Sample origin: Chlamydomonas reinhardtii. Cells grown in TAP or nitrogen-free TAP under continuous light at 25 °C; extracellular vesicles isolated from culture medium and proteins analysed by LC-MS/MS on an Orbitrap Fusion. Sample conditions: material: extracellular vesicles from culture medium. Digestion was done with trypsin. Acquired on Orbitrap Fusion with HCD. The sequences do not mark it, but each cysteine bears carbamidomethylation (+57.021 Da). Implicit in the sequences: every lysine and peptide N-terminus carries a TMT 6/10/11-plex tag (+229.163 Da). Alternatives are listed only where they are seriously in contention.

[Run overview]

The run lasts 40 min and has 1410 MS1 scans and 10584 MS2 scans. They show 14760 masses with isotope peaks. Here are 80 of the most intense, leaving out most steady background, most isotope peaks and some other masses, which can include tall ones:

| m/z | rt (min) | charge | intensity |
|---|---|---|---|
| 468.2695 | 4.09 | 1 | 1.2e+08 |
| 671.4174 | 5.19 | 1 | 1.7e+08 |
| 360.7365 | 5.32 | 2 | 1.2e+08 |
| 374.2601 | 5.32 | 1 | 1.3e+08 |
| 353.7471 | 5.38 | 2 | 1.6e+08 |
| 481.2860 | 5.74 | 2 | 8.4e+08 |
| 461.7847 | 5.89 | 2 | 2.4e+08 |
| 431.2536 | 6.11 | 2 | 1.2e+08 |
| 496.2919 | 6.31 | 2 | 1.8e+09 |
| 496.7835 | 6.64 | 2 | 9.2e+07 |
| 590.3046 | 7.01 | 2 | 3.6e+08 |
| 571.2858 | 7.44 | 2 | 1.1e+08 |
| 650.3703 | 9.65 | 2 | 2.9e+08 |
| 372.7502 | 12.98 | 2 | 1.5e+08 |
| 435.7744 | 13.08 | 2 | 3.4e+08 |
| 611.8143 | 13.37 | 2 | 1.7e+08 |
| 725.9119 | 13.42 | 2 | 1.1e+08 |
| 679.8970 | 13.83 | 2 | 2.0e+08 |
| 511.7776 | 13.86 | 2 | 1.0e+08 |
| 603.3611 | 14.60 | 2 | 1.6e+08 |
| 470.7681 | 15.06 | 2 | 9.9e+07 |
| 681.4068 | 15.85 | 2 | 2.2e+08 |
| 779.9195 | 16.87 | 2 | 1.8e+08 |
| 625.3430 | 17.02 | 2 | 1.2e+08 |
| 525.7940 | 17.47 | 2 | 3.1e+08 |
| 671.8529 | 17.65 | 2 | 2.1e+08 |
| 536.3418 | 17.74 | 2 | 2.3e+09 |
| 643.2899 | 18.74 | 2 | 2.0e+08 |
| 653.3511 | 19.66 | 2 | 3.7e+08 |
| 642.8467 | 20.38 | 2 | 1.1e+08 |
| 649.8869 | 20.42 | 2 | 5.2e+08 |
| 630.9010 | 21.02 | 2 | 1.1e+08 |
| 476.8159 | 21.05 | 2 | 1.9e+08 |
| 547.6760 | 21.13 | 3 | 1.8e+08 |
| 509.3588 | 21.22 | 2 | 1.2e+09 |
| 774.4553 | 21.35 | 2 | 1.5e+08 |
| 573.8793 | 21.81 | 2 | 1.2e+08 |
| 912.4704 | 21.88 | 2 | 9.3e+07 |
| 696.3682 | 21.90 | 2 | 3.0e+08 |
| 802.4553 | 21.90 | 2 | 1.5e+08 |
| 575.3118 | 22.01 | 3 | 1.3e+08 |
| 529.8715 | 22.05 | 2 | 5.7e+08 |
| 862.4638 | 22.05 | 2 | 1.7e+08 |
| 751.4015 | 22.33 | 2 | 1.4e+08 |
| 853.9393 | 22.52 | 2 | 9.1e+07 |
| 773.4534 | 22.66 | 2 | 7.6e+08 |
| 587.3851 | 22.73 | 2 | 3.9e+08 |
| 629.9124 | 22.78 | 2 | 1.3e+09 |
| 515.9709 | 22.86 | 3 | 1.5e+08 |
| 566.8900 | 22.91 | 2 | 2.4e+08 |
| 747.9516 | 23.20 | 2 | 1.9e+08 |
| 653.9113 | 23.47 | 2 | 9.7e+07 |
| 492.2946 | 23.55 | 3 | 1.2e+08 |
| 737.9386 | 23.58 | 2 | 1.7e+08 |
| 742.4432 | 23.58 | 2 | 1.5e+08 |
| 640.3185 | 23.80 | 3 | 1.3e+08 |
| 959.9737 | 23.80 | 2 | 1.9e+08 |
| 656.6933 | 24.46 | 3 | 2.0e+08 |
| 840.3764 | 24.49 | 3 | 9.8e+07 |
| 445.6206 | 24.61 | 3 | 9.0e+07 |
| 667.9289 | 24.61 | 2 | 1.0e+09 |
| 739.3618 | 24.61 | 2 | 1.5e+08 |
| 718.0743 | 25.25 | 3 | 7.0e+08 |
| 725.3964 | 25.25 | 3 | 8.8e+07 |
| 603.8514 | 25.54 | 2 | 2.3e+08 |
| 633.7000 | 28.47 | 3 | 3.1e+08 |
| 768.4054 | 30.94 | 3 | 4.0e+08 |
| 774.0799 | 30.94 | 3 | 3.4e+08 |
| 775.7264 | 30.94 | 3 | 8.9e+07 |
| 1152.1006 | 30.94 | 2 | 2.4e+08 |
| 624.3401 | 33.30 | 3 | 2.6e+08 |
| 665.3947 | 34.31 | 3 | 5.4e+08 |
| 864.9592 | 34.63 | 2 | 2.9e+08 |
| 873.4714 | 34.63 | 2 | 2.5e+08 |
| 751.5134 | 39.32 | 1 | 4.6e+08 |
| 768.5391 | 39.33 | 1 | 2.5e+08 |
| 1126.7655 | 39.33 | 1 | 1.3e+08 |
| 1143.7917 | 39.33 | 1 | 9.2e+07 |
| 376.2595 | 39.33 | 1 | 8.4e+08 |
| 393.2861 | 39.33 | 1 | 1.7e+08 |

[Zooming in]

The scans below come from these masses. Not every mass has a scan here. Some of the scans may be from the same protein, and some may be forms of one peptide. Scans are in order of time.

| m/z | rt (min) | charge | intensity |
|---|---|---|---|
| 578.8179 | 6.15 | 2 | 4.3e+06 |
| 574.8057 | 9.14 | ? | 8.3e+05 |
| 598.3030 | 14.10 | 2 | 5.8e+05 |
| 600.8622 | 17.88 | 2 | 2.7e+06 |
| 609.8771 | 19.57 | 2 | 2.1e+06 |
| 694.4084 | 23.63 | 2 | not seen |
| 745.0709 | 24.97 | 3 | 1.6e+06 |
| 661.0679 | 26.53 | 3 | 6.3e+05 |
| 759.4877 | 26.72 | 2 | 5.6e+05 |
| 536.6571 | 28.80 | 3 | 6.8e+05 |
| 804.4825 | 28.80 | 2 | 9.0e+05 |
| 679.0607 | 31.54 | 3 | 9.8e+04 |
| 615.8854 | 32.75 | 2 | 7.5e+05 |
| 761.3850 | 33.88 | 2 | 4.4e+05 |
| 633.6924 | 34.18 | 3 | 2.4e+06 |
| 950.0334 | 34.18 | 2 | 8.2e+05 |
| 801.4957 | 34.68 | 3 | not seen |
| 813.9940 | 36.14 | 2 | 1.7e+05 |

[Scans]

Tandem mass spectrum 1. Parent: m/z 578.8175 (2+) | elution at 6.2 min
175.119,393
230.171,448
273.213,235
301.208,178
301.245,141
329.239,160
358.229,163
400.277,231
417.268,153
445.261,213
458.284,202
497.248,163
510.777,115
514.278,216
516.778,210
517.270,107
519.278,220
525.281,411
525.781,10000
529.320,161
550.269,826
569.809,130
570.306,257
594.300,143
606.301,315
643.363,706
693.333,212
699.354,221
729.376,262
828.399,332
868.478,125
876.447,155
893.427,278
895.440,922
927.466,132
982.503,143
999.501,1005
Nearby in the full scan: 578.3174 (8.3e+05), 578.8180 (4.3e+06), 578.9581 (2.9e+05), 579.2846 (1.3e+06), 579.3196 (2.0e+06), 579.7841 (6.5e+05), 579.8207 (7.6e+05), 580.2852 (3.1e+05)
Fragment matches: y1 +R at 175.119, y4 +PQN at 514.278, y6 +AN at 699.354, y7 +E at 828.399, b1 +V at 329.239, b2 +E at 458.284, b3 +A at 529.320, b4 +N at 643.363, b6 +PQ at 868.478, y4-17 at 497.248, a1 at 301.245, parent-18^2+ at 569.809, parent-17^2+ at 570.306, cleaved tag at 230.171
Suggested sequence: VEANPQNR
Chance of being right: 99%
Next best: nothing close

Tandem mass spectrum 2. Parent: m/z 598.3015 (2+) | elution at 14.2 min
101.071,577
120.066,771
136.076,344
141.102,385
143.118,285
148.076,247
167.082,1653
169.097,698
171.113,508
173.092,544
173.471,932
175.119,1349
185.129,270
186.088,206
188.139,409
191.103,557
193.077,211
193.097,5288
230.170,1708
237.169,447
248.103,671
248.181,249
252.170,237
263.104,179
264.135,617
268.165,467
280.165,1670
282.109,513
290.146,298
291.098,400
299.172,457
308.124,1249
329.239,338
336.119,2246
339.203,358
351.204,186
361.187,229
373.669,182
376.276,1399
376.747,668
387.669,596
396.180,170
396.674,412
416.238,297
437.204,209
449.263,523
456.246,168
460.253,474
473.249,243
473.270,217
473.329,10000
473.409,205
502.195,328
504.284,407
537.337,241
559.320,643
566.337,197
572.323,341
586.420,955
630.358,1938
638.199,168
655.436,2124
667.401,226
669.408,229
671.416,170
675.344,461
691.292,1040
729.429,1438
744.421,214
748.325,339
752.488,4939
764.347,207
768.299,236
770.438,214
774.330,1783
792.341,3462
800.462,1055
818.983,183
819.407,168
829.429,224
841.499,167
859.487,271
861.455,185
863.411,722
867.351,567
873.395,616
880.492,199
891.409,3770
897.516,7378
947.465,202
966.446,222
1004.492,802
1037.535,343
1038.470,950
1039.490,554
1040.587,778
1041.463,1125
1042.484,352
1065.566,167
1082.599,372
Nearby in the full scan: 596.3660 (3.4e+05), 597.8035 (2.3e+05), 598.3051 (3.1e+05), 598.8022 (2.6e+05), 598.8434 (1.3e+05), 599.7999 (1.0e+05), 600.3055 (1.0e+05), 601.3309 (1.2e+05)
Fragment matches: y1 +R at 175.119, y5 at 768.299, y6 +V at 867.351, b1 +V at 329.239, b5 at 861.455, cleaved tag at 230.170
Suggested sequence: VVLCCCR
Chance of being right: 90%
Next best: nothing close

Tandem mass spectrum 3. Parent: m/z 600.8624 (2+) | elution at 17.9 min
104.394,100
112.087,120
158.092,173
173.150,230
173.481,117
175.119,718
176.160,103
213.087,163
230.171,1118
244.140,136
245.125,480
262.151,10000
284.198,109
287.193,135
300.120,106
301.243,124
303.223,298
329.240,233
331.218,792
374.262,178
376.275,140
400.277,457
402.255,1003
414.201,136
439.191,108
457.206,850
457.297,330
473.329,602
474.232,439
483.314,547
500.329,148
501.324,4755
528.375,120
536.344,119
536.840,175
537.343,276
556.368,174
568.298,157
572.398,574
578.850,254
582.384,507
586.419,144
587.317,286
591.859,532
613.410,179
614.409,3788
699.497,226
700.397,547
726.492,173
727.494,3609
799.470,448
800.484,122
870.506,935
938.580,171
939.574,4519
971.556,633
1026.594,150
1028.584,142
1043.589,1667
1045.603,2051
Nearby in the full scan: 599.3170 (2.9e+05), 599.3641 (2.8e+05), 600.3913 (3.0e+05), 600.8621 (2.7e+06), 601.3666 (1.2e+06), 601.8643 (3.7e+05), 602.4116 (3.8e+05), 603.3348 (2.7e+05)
Fragment matches: y1 +R at 175.119, y2 +S at 262.151, y4 +PD at 474.232, y5 +L at 587.317, y6 +L at 700.397, y7 +V at 799.470, y8 +A at 870.506, b1 +T at 331.218, b2 +A at 402.255, b3 +V at 501.324, b4 +L at 614.409, b5 +L at 727.494, b7 +PD at 939.574, y1-17 at 158.092, y2-18 at 244.140, y2-17 at 245.125, y4-17 at 457.206, b3-18 at 483.314, a1 at 303.223, a2 at 374.262, a3 at 473.329, a5 at 699.497, parent-18^2+ at 591.859, PD internal at 213.087, AVL internal at 284.198, PDS internal at 300.120, Imm-R-17 at 112.087, cleaved tag at 230.171
Suggested sequence: TAVLLPDSR
Chance of being right: 99%
Next best: nothing close

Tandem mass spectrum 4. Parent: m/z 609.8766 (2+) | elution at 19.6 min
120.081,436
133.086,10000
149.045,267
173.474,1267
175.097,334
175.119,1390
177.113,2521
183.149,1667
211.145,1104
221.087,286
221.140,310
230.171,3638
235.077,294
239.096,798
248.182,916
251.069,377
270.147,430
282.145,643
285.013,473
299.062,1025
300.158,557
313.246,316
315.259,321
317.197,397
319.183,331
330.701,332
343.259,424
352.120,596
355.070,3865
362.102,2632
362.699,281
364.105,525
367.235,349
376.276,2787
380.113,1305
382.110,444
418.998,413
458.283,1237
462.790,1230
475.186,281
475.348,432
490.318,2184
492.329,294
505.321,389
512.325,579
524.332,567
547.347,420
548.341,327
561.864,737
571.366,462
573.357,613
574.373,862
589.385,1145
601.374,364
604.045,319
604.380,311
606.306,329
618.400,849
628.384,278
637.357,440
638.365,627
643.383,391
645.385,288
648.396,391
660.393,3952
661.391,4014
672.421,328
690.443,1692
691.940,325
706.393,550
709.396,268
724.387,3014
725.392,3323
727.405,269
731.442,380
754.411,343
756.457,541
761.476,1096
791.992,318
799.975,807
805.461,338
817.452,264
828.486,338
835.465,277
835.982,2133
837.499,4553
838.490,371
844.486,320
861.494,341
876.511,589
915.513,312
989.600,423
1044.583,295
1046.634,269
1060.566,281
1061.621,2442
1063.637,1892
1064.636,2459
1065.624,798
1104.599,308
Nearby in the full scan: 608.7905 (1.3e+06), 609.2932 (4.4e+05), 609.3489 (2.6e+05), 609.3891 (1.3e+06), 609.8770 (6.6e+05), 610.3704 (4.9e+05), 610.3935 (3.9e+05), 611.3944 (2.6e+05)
Fragment matches: y1 +K at 376.276, y2 +N at 490.318, y3 +G at 547.347, y4 +T at 648.396, y5 +L at 761.476, y6 +D at 876.511, b1 +L at 343.259, b2 +D at 458.283, b3 +L at 571.366, b4 +T at 672.421, a1 at 315.259, parent-17^2+ at 601.374, cleaved tag at 230.171
Suggested sequence: LDLTGNK
Chance of being right: 90%
Next best: nothing close

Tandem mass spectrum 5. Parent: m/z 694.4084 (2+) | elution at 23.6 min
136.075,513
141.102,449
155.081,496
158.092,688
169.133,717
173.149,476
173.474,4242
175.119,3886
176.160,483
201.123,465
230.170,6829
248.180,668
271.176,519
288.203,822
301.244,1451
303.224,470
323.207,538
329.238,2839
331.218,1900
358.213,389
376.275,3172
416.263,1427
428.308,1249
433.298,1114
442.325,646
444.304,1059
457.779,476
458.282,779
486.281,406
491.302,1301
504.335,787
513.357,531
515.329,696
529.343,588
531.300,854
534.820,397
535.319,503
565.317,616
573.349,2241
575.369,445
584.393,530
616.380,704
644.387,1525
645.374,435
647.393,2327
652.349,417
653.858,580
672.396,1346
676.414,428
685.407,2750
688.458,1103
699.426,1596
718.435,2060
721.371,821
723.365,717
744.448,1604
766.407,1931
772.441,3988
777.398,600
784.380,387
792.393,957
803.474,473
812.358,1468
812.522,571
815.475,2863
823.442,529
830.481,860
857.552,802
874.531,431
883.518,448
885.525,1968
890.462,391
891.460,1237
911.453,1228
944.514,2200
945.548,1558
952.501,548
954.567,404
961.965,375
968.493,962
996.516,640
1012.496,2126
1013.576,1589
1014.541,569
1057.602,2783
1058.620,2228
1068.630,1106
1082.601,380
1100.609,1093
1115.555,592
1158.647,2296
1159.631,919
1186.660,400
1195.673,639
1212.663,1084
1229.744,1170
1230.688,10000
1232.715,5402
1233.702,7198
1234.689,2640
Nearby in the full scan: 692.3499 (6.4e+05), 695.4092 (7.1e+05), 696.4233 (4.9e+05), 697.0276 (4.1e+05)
Fragment matches: y1 +R at 175.119, y2 +L at 288.203, y5 +LQS at 616.380, y6 +Q at 744.448, y7 +A at 815.475, y8 +E at 944.514, y9 +L at 1057.602, b1 +T at 331.218, b2 +L at 444.304, b3 +E at 573.349, b4 +A at 644.387, b5 +Q at 772.441, b6 +L at 885.525, b7 +Q at 1013.576, b8 +S at 1100.609, y1-17 at 158.092, y2-17 at 271.176, y3-17 at 358.213, b8-18 at 1082.601, b9-18 at 1195.673, a1 at 303.224, parent-18^2+ at 685.407, cleaved tag at 230.170
Suggested sequence: TLEAQLQSLR
Chance of being right: 99%
Next best: nothing close
Probable co-eluting peptide: VIAADIAAGK [z=2] - y1 at 376.275, y2 at 433.298, b2 at 442.325, y3 at 504.335, b3 at 513.357, y4 at 575.369, y5 at 688.458, b5 at 699.426

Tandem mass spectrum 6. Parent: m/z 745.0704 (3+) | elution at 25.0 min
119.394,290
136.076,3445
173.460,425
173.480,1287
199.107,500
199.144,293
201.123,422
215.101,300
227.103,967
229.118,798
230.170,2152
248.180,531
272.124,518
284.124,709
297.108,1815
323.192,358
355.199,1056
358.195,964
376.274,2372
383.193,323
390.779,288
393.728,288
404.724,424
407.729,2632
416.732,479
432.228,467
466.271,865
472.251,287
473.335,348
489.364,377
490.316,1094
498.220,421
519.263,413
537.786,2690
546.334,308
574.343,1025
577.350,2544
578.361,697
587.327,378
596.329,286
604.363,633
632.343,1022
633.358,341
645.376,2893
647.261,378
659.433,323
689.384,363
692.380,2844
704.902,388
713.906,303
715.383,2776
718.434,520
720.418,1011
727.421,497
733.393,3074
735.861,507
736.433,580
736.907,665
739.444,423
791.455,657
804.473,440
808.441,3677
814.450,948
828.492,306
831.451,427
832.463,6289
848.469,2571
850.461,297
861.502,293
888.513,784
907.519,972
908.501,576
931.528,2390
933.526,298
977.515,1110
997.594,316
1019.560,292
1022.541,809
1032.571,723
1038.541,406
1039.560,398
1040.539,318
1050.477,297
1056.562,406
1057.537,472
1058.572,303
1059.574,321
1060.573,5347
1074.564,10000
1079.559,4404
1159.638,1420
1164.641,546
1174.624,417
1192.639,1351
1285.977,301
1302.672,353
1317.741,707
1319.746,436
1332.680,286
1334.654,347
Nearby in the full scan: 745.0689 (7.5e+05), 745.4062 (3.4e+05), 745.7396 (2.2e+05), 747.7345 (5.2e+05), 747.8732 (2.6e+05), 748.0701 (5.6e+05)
Fragment matches: y1 +K at 376.274, y2 +N at 490.316, y3 +S at 577.350, y4 +D at 692.380, y5 +V at 791.455, y6 +G at 848.469, y7 +E at 977.515, y8 +P at 1074.564, y8^2+ at 537.786, y9^2+ +V at 587.327, y10 +E at 1302.672, b2 +SD at 432.228, b3 +S at 519.263, b4 +L at 632.343, b5 +T at 733.393, b6 +V at 832.463, b7 +V at 931.528, b8 +E at 1060.573, b9 +V at 1159.638, y6-17 at 831.451, y8-18 at 1056.562, y8-17 at 1057.537, b5-18 at 715.383, b6-18 at 814.450, a8 at 1032.571, PE-28 internal at 199.107, VV internal at 199.144, SL internal at 201.123, VD internal at 215.101, PE internal at 227.103, VE internal at 229.118, GVD internal at 272.124, PEG internal at 284.124, VPEG internal at 383.193, PEGVD internal at 498.220, cleaved tag at 230.170
Suggested sequence: SDSLTVVEVPEGVDSNK
Chance of being right: 99%
Next best: nothing close

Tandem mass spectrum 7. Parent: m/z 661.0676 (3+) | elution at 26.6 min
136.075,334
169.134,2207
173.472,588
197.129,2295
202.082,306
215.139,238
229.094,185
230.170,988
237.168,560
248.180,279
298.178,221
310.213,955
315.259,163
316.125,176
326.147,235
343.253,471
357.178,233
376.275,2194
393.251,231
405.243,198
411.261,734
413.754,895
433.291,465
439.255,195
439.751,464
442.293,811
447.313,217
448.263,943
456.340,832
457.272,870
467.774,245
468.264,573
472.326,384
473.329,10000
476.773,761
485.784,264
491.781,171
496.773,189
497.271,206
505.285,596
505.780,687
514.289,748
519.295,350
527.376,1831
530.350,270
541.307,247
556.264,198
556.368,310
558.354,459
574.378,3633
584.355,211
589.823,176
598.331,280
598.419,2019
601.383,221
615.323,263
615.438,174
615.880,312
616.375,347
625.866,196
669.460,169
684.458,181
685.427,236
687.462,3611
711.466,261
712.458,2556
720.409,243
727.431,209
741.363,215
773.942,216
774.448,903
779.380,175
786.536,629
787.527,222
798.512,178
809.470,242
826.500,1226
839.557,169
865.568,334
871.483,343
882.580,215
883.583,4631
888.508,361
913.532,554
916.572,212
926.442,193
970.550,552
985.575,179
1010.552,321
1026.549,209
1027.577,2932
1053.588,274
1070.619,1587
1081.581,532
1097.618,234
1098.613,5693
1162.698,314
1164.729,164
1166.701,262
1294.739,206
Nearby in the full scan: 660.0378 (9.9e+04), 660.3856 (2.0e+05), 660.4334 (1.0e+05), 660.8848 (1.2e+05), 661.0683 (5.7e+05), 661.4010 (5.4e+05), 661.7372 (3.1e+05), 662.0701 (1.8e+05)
Fragment matches: y1 +K at 376.275, y2 +P at 473.329, y2^2+ at 237.168, y3 +T at 574.378, y4 +L at 687.462, y5 +V at 786.536, y6 +P at 883.583, y6^2+ at 442.293, b1 +L at 343.253, b2 +L at 456.340, b3 +A at 527.376, b4 +A at 598.419, b5 +N at 712.458, b6 +N at 826.500, b7 +S at 913.532, b8 +G at 970.550, b9 +G at 1027.577, b10 +A at 1098.613, b12 +PV at 1294.739, y3-18 at 556.368, y6-18 at 865.568, y6-18^2+ at 433.291, b6-17 at 809.470, b9-17 at 1010.552, b10-17 at 1081.581, a1 at 315.259, a5 at 684.458, a10 at 1070.619, PV-28 internal at 169.134, PV internal at 197.129, NS internal at 202.082, LT internal at 215.139, NN internal at 229.094, PVL internal at 310.213, NNS internal at 316.125, PVLT internal at 411.261, cleaved tag at 230.170
Suggested sequence: LLAANNSGGAPVLTPK
Chance of being right: 99%
Next best: nothing close

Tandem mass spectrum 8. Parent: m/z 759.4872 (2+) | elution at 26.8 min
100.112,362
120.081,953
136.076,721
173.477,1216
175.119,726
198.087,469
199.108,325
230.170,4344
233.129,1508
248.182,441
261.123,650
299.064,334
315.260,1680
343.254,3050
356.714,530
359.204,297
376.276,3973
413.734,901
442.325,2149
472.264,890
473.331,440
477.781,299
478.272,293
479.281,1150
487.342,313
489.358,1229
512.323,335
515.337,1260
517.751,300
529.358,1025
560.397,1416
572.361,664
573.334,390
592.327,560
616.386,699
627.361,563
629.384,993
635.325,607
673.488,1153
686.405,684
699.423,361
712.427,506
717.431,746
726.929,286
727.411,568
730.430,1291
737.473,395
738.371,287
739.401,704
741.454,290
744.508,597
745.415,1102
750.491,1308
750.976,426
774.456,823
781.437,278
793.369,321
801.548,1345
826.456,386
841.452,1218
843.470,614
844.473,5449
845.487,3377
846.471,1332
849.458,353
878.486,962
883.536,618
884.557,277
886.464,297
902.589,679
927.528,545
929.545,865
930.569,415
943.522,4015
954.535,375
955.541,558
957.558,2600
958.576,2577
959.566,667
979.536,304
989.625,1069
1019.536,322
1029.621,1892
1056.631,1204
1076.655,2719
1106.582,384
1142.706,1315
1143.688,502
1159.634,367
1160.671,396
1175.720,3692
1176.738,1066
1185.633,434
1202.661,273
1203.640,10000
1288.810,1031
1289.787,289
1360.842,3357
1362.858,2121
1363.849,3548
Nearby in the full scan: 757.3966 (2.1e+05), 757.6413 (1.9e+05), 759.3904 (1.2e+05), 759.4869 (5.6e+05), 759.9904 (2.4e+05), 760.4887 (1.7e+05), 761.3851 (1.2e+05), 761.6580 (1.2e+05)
Fragment matches: y1 +K at 376.276, y2 +L at 489.358, y3 +A at 560.397, y4 +L at 673.488, y5 +A at 744.508, y6 +G at 801.548, y7 +T at 902.589, y8 +S at 989.625, y9 +S at 1076.655, y10 +V at 1175.720, b1 +I at 343.254, b2 +V at 442.325, b3 +S at 529.358, b4 +S at 616.386, b5 +T at 717.431, b6 +G at 774.456, b7 +A at 845.487, b8 +L at 958.576, b9 +A at 1029.621, b10 +L at 1142.706, b5-18 at 699.423, a1 at 315.260, parent-18^2+ at 750.491, parent-17^2+ at 750.976, cleaved tag at 230.170
Suggested sequence: IVSSTGALALK
Chance of being right: 99%
Next best: nothing close

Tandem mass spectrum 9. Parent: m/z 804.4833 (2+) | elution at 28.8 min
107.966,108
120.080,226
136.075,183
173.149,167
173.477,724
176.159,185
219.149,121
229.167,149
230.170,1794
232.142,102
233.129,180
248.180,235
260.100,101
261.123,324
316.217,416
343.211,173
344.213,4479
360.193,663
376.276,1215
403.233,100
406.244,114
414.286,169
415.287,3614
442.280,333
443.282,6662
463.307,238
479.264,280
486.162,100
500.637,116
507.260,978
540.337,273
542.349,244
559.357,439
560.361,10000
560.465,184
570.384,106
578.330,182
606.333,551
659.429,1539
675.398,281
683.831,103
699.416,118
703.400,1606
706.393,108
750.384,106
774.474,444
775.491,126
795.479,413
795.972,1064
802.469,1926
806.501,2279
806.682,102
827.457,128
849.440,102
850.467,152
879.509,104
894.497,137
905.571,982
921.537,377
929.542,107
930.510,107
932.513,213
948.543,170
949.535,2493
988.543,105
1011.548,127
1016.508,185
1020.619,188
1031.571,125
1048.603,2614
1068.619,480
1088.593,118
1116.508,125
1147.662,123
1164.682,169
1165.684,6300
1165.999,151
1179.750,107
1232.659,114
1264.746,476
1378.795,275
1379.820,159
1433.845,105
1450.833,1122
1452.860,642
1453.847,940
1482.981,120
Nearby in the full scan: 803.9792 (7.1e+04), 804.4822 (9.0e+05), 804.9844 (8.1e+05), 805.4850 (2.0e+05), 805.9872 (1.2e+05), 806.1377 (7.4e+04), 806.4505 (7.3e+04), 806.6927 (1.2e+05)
Fragment matches: y1 +K at 376.276, y2 +S at 463.307, y3 +P at 560.361, y4 +V at 659.429, y5 +F at 806.501, y6 +V at 905.571, y7 +Y at 1068.619, y8 +P at 1165.684, y9 +V at 1264.746, b1 +N at 344.213, b2 +V at 443.282, b3 +P at 540.337, b4 +Y at 703.400, b5 +V at 802.469, b6 +F at 949.535, b7 +V at 1048.603, y3-18 at 542.349, y8-18 at 1147.662, b6-17 at 932.513, b7-17 at 1031.571, a1 at 316.217, a2 at 415.287, a5 at 774.474, a6 at 921.537, parent-18^2+ at 795.479, parent-17^2+ at 795.972, PY-28 internal at 233.129, PY internal at 261.123, VPY internal at 360.193, PYVF internal at 507.260, PYVFV internal at 606.333, Imm-F at 120.080, Imm-Y at 136.075, cleaved tag at 230.170
Suggested sequence: NVPYVFVPSK
Chance of being right: 99%
Next best: nothing close

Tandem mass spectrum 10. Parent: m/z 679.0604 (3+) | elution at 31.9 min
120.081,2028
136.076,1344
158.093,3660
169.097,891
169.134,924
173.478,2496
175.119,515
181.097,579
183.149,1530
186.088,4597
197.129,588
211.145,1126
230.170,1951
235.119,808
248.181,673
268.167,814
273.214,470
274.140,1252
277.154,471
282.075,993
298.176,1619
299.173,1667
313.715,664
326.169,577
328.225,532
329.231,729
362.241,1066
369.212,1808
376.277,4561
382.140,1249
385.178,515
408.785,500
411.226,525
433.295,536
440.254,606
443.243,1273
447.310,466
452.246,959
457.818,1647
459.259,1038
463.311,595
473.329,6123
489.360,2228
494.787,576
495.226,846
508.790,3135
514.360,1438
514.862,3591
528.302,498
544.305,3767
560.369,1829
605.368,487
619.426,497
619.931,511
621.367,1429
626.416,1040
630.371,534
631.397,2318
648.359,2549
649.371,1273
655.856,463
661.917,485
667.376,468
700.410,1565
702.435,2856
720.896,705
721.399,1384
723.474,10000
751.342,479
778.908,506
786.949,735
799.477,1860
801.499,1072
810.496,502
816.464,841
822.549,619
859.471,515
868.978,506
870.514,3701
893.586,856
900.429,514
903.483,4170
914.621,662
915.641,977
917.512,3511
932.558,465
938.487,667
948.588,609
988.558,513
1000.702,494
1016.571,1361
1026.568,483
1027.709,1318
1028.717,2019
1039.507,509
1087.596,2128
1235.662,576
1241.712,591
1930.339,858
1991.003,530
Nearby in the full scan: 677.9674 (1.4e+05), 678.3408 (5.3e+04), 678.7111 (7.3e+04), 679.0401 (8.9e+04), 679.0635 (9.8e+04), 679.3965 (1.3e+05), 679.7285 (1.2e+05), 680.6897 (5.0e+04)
Fragment matches: y1 +K at 376.277, y2 +P at 473.329, y3 +S at 560.369, y4 +A at 631.397, y5 +A at 702.435, y6 +V at 801.499, b4 at 648.359, b7 +PTG at 903.483, b8 +L at 1016.571, b9 +A at 1087.596, y15-17^2+ at 859.471, a1 at 273.214, SLP internal at 298.176, LPTG internal at 369.212, PTGLA internal at 440.254, Imm-F at 120.081, cleaved tag at 230.170
Suggested sequence: AM[Oxidation]SLPTGLAFVAASPK
Chance of being right: 99%
Next best: nothing close

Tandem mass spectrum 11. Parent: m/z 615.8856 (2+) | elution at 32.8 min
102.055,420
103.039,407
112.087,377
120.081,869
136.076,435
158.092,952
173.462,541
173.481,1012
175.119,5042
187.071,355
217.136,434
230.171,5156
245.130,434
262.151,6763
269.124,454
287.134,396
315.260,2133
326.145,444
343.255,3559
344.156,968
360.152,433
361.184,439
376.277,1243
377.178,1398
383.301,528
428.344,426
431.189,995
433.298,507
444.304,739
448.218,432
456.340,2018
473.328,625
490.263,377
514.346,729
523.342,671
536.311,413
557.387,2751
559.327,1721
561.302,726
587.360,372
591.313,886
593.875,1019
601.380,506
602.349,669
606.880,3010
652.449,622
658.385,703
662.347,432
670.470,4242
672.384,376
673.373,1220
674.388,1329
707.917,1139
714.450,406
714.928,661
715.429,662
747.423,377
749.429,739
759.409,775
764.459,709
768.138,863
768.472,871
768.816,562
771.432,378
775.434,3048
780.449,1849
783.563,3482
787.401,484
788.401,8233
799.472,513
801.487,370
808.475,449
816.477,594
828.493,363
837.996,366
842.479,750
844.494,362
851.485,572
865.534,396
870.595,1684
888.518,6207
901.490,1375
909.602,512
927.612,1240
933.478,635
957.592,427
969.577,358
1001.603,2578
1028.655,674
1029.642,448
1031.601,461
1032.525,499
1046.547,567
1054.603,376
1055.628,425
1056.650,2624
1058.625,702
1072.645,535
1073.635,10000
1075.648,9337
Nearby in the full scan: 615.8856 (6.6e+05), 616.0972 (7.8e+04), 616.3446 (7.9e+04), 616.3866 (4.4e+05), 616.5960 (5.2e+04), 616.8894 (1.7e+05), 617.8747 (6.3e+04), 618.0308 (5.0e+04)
Fragment matches: y1 +R at 175.119, y3 +GE at 361.184, y4 +S at 448.218, y5 +L at 561.302, y6 +L at 674.388, y7 +T at 775.434, y8 +L at 888.518, b1 +L at 343.255, b2 +L at 456.340, b3 +T at 557.387, b4 +L at 670.470, b5 +L at 783.563, b6 +S at 870.595, b7 +G at 927.612, b8 +E at 1056.650, y1-17 at 158.092, y2-17 at 287.134, y3-17 at 344.156, y4-17 at 431.189, b7-18 at 909.602, a1 at 315.260, a2 at 428.344, a8 at 1028.655, parent-18^2+ at 606.880, Imm-E at 102.055, Imm-R-17 at 112.087, cleaved tag at 230.171
Suggested sequence: LLTLLSGER
Chance of being right: 99%
Next best: nothing close

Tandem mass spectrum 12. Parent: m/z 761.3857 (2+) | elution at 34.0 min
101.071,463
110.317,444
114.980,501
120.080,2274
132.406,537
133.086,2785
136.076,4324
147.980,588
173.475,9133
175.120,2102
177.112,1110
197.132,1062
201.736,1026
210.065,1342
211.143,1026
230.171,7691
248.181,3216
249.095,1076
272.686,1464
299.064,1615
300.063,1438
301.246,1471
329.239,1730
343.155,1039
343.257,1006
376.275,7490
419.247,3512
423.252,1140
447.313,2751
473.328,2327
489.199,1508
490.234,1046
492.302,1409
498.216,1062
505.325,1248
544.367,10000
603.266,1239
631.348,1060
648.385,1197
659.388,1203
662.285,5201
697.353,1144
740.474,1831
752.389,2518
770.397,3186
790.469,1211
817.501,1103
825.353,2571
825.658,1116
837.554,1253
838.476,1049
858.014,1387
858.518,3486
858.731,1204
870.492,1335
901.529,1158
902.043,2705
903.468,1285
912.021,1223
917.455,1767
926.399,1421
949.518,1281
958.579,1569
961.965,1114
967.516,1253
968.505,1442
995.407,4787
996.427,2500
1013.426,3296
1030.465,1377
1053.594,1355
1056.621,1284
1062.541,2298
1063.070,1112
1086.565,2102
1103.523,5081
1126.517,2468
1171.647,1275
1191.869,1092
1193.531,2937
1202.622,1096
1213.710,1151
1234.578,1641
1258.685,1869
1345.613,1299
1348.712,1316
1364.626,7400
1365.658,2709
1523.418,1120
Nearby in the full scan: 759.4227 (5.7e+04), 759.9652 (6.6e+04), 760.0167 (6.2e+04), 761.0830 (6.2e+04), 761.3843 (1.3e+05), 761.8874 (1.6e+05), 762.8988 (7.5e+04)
Fragment matches: y1 +R at 175.120, y3 +ML at 419.247, y6 +FAD at 752.389, y8 +YD at 1030.465, y9 +Y at 1193.531, b1 +V at 329.239, b2 +Y at 492.302, b4 +YD at 770.397, b5 +F at 917.455, b7 +AD at 1103.523, b8 +M at 1234.578, y8-17 at 1013.426, a1 at 301.246, Imm-F at 120.080, Imm-Y at 136.076, cleaved tag at 230.171
Suggested sequence: VYYDFADMLR
Chance of being right: 99%
Next best: nothing close

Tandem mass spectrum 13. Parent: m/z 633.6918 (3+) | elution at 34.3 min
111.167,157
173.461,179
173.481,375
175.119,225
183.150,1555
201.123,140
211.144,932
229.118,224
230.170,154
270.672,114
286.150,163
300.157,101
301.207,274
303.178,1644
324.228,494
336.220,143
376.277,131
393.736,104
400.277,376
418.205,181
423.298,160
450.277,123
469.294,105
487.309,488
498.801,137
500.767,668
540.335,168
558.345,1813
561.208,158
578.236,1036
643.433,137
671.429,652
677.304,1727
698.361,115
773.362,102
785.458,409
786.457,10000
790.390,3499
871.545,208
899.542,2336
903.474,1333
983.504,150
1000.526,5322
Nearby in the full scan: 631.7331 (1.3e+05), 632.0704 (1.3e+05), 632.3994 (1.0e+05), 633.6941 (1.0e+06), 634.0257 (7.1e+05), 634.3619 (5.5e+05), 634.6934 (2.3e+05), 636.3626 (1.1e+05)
Fragment matches: y1 +R at 175.119, y2 +Q at 303.178, y3 +D at 418.205, y4 +C at 578.236, y5 +V at 677.304, y6 +L at 790.390, y7 +I at 903.474, y8 +P at 1000.526, y8^2+ at 500.767, b1 +A at 301.207, b2 +V at 400.277, b3 +S at 487.309, b4 +A at 558.345, b5 +L at 671.429, b6 +D at 786.457, b7 +I at 899.542, y2-17 at 286.150, y4-17 at 561.208, y6-17 at 773.362, y8-17 at 983.504, b3-18 at 469.294, b4-18 at 540.335, a5 at 643.433, a7 at 871.545, IP-28 internal at 183.150, LD-28 internal at 201.123, IP internal at 211.144, LD internal at 229.118, ALD internal at 300.157, IPI internal at 324.228, PILV internal at 423.298, cleaved tag at 230.170
Suggested sequence: AVSALDIPILVCDQR
Chance of being right: 99%
Next best: nothing close

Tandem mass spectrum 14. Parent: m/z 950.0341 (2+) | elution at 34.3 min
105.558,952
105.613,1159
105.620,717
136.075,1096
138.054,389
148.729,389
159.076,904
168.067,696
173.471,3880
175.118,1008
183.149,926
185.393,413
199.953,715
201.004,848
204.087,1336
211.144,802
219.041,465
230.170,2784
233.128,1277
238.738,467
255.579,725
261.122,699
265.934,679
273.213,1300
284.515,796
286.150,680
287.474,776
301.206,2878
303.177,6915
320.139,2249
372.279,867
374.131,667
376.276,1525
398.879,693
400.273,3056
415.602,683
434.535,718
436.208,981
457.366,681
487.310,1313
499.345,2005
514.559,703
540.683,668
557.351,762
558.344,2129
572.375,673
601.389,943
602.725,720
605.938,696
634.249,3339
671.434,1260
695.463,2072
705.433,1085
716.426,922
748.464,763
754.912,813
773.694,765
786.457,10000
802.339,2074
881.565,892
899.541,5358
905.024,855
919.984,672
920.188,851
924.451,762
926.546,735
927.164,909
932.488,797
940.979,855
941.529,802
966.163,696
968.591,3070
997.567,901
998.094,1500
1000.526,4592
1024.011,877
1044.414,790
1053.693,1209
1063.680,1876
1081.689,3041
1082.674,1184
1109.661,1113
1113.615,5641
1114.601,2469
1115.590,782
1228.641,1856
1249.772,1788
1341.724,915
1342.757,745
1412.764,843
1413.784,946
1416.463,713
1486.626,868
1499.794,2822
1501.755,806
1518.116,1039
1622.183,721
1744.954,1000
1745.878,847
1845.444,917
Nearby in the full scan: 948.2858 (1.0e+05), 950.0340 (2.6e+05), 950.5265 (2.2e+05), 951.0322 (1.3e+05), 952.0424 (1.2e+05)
Same neutral mass as scan 13, in a different charge state and at about the same time. Shared peaks include that scan's b3, b4, b5, b6, b7, y1, y2 and y8.
Fragment matches: y1 +R at 175.118, y2 +Q at 303.177, y8 at 1000.526, y9 +I at 1113.615, y10 +D at 1228.641, y11 +L at 1341.724, y12 +A at 1412.764, y13 +S at 1499.794, b1 +A at 301.206, b2 +V at 400.273, b3 +S at 487.310, b4 +A at 558.344, b5 +L at 671.434, b6 +D at 786.457, b7 +I at 899.541, b9 +PI at 1109.661, y2-17 at 286.150, a1 at 273.213, a2 at 372.279, a9 at 1081.689, parent-17^2+ at 941.529, cleaved tag at 230.170
Suggested sequence: AVSALDIPILVCDQR
Chance of being right: 99%
Next best: nothing close

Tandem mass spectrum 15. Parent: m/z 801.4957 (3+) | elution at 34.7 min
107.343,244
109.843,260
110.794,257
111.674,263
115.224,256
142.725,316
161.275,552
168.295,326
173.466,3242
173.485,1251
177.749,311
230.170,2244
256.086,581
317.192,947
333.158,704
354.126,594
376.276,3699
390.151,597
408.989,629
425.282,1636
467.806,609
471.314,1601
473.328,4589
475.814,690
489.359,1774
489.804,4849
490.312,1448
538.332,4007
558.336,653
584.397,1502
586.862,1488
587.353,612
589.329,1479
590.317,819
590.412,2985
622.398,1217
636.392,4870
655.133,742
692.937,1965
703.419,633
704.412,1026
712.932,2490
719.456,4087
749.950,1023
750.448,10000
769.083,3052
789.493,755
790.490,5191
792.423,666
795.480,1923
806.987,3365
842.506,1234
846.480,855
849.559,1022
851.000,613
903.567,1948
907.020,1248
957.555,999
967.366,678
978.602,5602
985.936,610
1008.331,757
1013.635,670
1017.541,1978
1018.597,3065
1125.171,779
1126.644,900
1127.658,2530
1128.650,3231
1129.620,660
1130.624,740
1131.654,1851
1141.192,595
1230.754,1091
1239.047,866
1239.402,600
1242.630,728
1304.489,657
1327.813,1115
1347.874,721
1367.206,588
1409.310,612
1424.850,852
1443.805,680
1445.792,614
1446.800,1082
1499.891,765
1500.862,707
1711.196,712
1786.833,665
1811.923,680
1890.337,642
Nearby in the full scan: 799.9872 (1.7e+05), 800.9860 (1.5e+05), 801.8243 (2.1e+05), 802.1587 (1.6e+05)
Fragment matches: y1 +K at 376.276, y2 +L at 489.359, y3 +T at 590.412, y4 +E at 719.456, y5 +A at 790.490, y6 +L at 903.567, y7 +D at 1018.597, y9 +VL at 1230.754, y10 +P at 1327.813, y11 +P at 1424.850, y11^2+ at 712.932, b3 +KYV at 849.559, b3^2+ at 425.282, b4 +E at 978.602, b4^2+ at 489.804, b5^2+ +P at 538.332, b6^2+ +P at 586.862, b7^2+ +V at 636.392, b8^2+ +L at 692.937, b9 +D at 1499.891, b9^2+ at 750.448, b10^2+ +L at 806.987, b11^2+ +A at 842.506, b12^2+ +E at 907.020, b13^2+ +T at 957.555, y11-17^2+ at 704.412, parent-18^3+ at 795.480, cleaved tag at 230.170
Suggested sequence: KYVEPPVLDLAETLK
Chance of being right: 90%
Next best: nothing close
Probable co-eluting peptide: AAVLPFELVDAAR [z=2] - y3 at 317.192, b3 at 471.314, b4 at 584.397, y9 at 1017.541, y10 at 1130.624

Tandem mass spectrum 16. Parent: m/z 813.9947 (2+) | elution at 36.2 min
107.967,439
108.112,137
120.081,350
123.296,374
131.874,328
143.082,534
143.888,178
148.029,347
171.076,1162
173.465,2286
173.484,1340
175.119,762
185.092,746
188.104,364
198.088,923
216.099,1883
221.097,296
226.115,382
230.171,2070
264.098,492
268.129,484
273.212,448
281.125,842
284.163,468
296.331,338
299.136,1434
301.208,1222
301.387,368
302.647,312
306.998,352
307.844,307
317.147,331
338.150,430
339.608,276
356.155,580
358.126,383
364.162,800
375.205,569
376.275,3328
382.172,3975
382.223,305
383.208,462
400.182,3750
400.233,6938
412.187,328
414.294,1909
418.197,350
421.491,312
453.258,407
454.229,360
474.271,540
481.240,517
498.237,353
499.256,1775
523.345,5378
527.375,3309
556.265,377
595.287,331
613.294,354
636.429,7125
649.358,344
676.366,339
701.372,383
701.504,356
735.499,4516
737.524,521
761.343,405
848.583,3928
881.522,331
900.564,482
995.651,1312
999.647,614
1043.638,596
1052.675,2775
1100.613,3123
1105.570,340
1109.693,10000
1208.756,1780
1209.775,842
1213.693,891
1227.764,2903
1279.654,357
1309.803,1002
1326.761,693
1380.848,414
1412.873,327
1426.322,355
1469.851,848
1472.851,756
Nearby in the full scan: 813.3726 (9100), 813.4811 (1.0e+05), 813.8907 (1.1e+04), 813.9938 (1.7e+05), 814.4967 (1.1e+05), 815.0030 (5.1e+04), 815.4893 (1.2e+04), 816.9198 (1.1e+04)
Fragment matches: y1 +R at 175.119, y3 +PQ at 400.233, y9 at 1100.613, y10 +L at 1213.693, y11 +L at 1326.761, b1 +A at 301.208, b2 +L at 414.294, b3 +L at 527.375, b5 +PL at 737.524, b6 +Y at 900.564, b7 +V at 999.647, b9 +LD at 1227.764, y3-18 at 382.223, y3-17 at 383.208, y4-17 at 498.237, a1 at 273.212, LDPQ internal at 454.229, cleaved tag at 230.171
Suggested sequence: ALLPLYVLDPQR
Chance of being right: 99%
Next best: nothing close

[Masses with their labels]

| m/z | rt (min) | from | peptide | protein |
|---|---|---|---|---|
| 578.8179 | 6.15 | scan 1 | VEANPQNR | Clathrin adaptor alpha/beta/gamma-adaptin appendage Ig-like subdomain domain-containing protein (A0A2K3D282) |
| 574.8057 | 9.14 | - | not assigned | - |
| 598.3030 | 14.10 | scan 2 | VVLCCCR | Clathrin adaptor alpha/beta/gamma-adaptin appendage Ig-like subdomain domain-containing protein (A0A2K3D282) |
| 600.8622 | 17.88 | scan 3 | TAVLLPDSR | PhoD-like phosphatase domain-containing protein (A0A2K3E7N7) |
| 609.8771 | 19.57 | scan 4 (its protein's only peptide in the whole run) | LDLTGNK | Leucine-rich repeat-containing N-terminal plant-type domain-containing protein (A0A2K3CRH9) (rests on one peptide) |
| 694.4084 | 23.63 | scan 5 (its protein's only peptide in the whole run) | TLEAQLQSLR | Uncharacterized protein (A0A2K3E4N7) (rests on one peptide) |
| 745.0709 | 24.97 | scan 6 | SDSLTVVEVPEGVDSNK | Aminotransferase class V domain-containing protein (A8JFY9) |
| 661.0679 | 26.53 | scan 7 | LLAANNSGGAPVLTPK | PhoD-like phosphatase domain-containing protein (A0A2K3E7N7) |
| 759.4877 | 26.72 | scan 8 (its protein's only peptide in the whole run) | IVSSTGALALK | Dihydrolipoyl dehydrogenase (A8J1T4) (rests on one peptide) |
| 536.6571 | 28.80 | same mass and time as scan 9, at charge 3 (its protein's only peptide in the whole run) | NVPYVFVPSK | Ribosomal protein eL8/eL30/eS12/Gadd45 domain-containing protein (A0A2K3DLU5) (rests on one peptide) |
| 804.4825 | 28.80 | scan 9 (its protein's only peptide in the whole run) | NVPYVFVPSK | Ribosomal protein eL8/eL30/eS12/Gadd45 domain-containing protein (A0A2K3DLU5) (rests on one peptide) |
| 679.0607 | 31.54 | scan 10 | AM[Oxidation]SLPTGLAFVAASPK | Aminotransferase class V domain-containing protein (A8JFY9) |
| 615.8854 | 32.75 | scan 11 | LLTLLSGER | DHC10 |
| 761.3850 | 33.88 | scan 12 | VYYDFADMLR | Aminotransferase class V domain-containing protein (A8JFY9) |
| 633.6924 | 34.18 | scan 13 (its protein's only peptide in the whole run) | AVSALDIPILVCDQR | CSBP (rests on one peptide) |
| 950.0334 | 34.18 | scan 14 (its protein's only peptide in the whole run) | AVSALDIPILVCDQR | CSBP (rests on one peptide) |
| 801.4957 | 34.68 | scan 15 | KYVEPPVLDLAETLK | DHC10 |
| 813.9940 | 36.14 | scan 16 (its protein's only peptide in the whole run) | ALLPLYVLDPQR | Photolyase/cryptochrome alpha/beta domain-containing protein (A0A2K3D0R8) (rests on one peptide) |

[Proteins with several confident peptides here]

- Scans 1 and 2: 2 peptides of Clathrin adaptor alpha/beta/gamma-adaptin appendage Ig-like subdomain domain-containing protein (CHLRE_12g488850v5, A0A2K3D282). These scans cover residues 1116-1130 of its 1162 residues.
- Scans 3 and 7: 2 peptides of PhoD-like phosphatase domain-containing protein (CHLRE_01g045150v5, A0A2K3E7N7). These scans cover residues 66-81 and 336-344 of its 634 residues.
- Scans 6, 10 and 12: 3 peptides of Aminotransferase class V domain-containing protein (CHLRE_01g005150v5, A8JFY9). These scans cover residues 245-260, 273-282 and 348-364 of its 448 residues.
- Scans 11 and 15: 2 peptides of Dynein-1-beta heavy chain, flagellar inner arm I1 complex (DHC10, Q9MBF8). These scans cover residues 2232-2240 and 3901-3915 of its 4513 residues.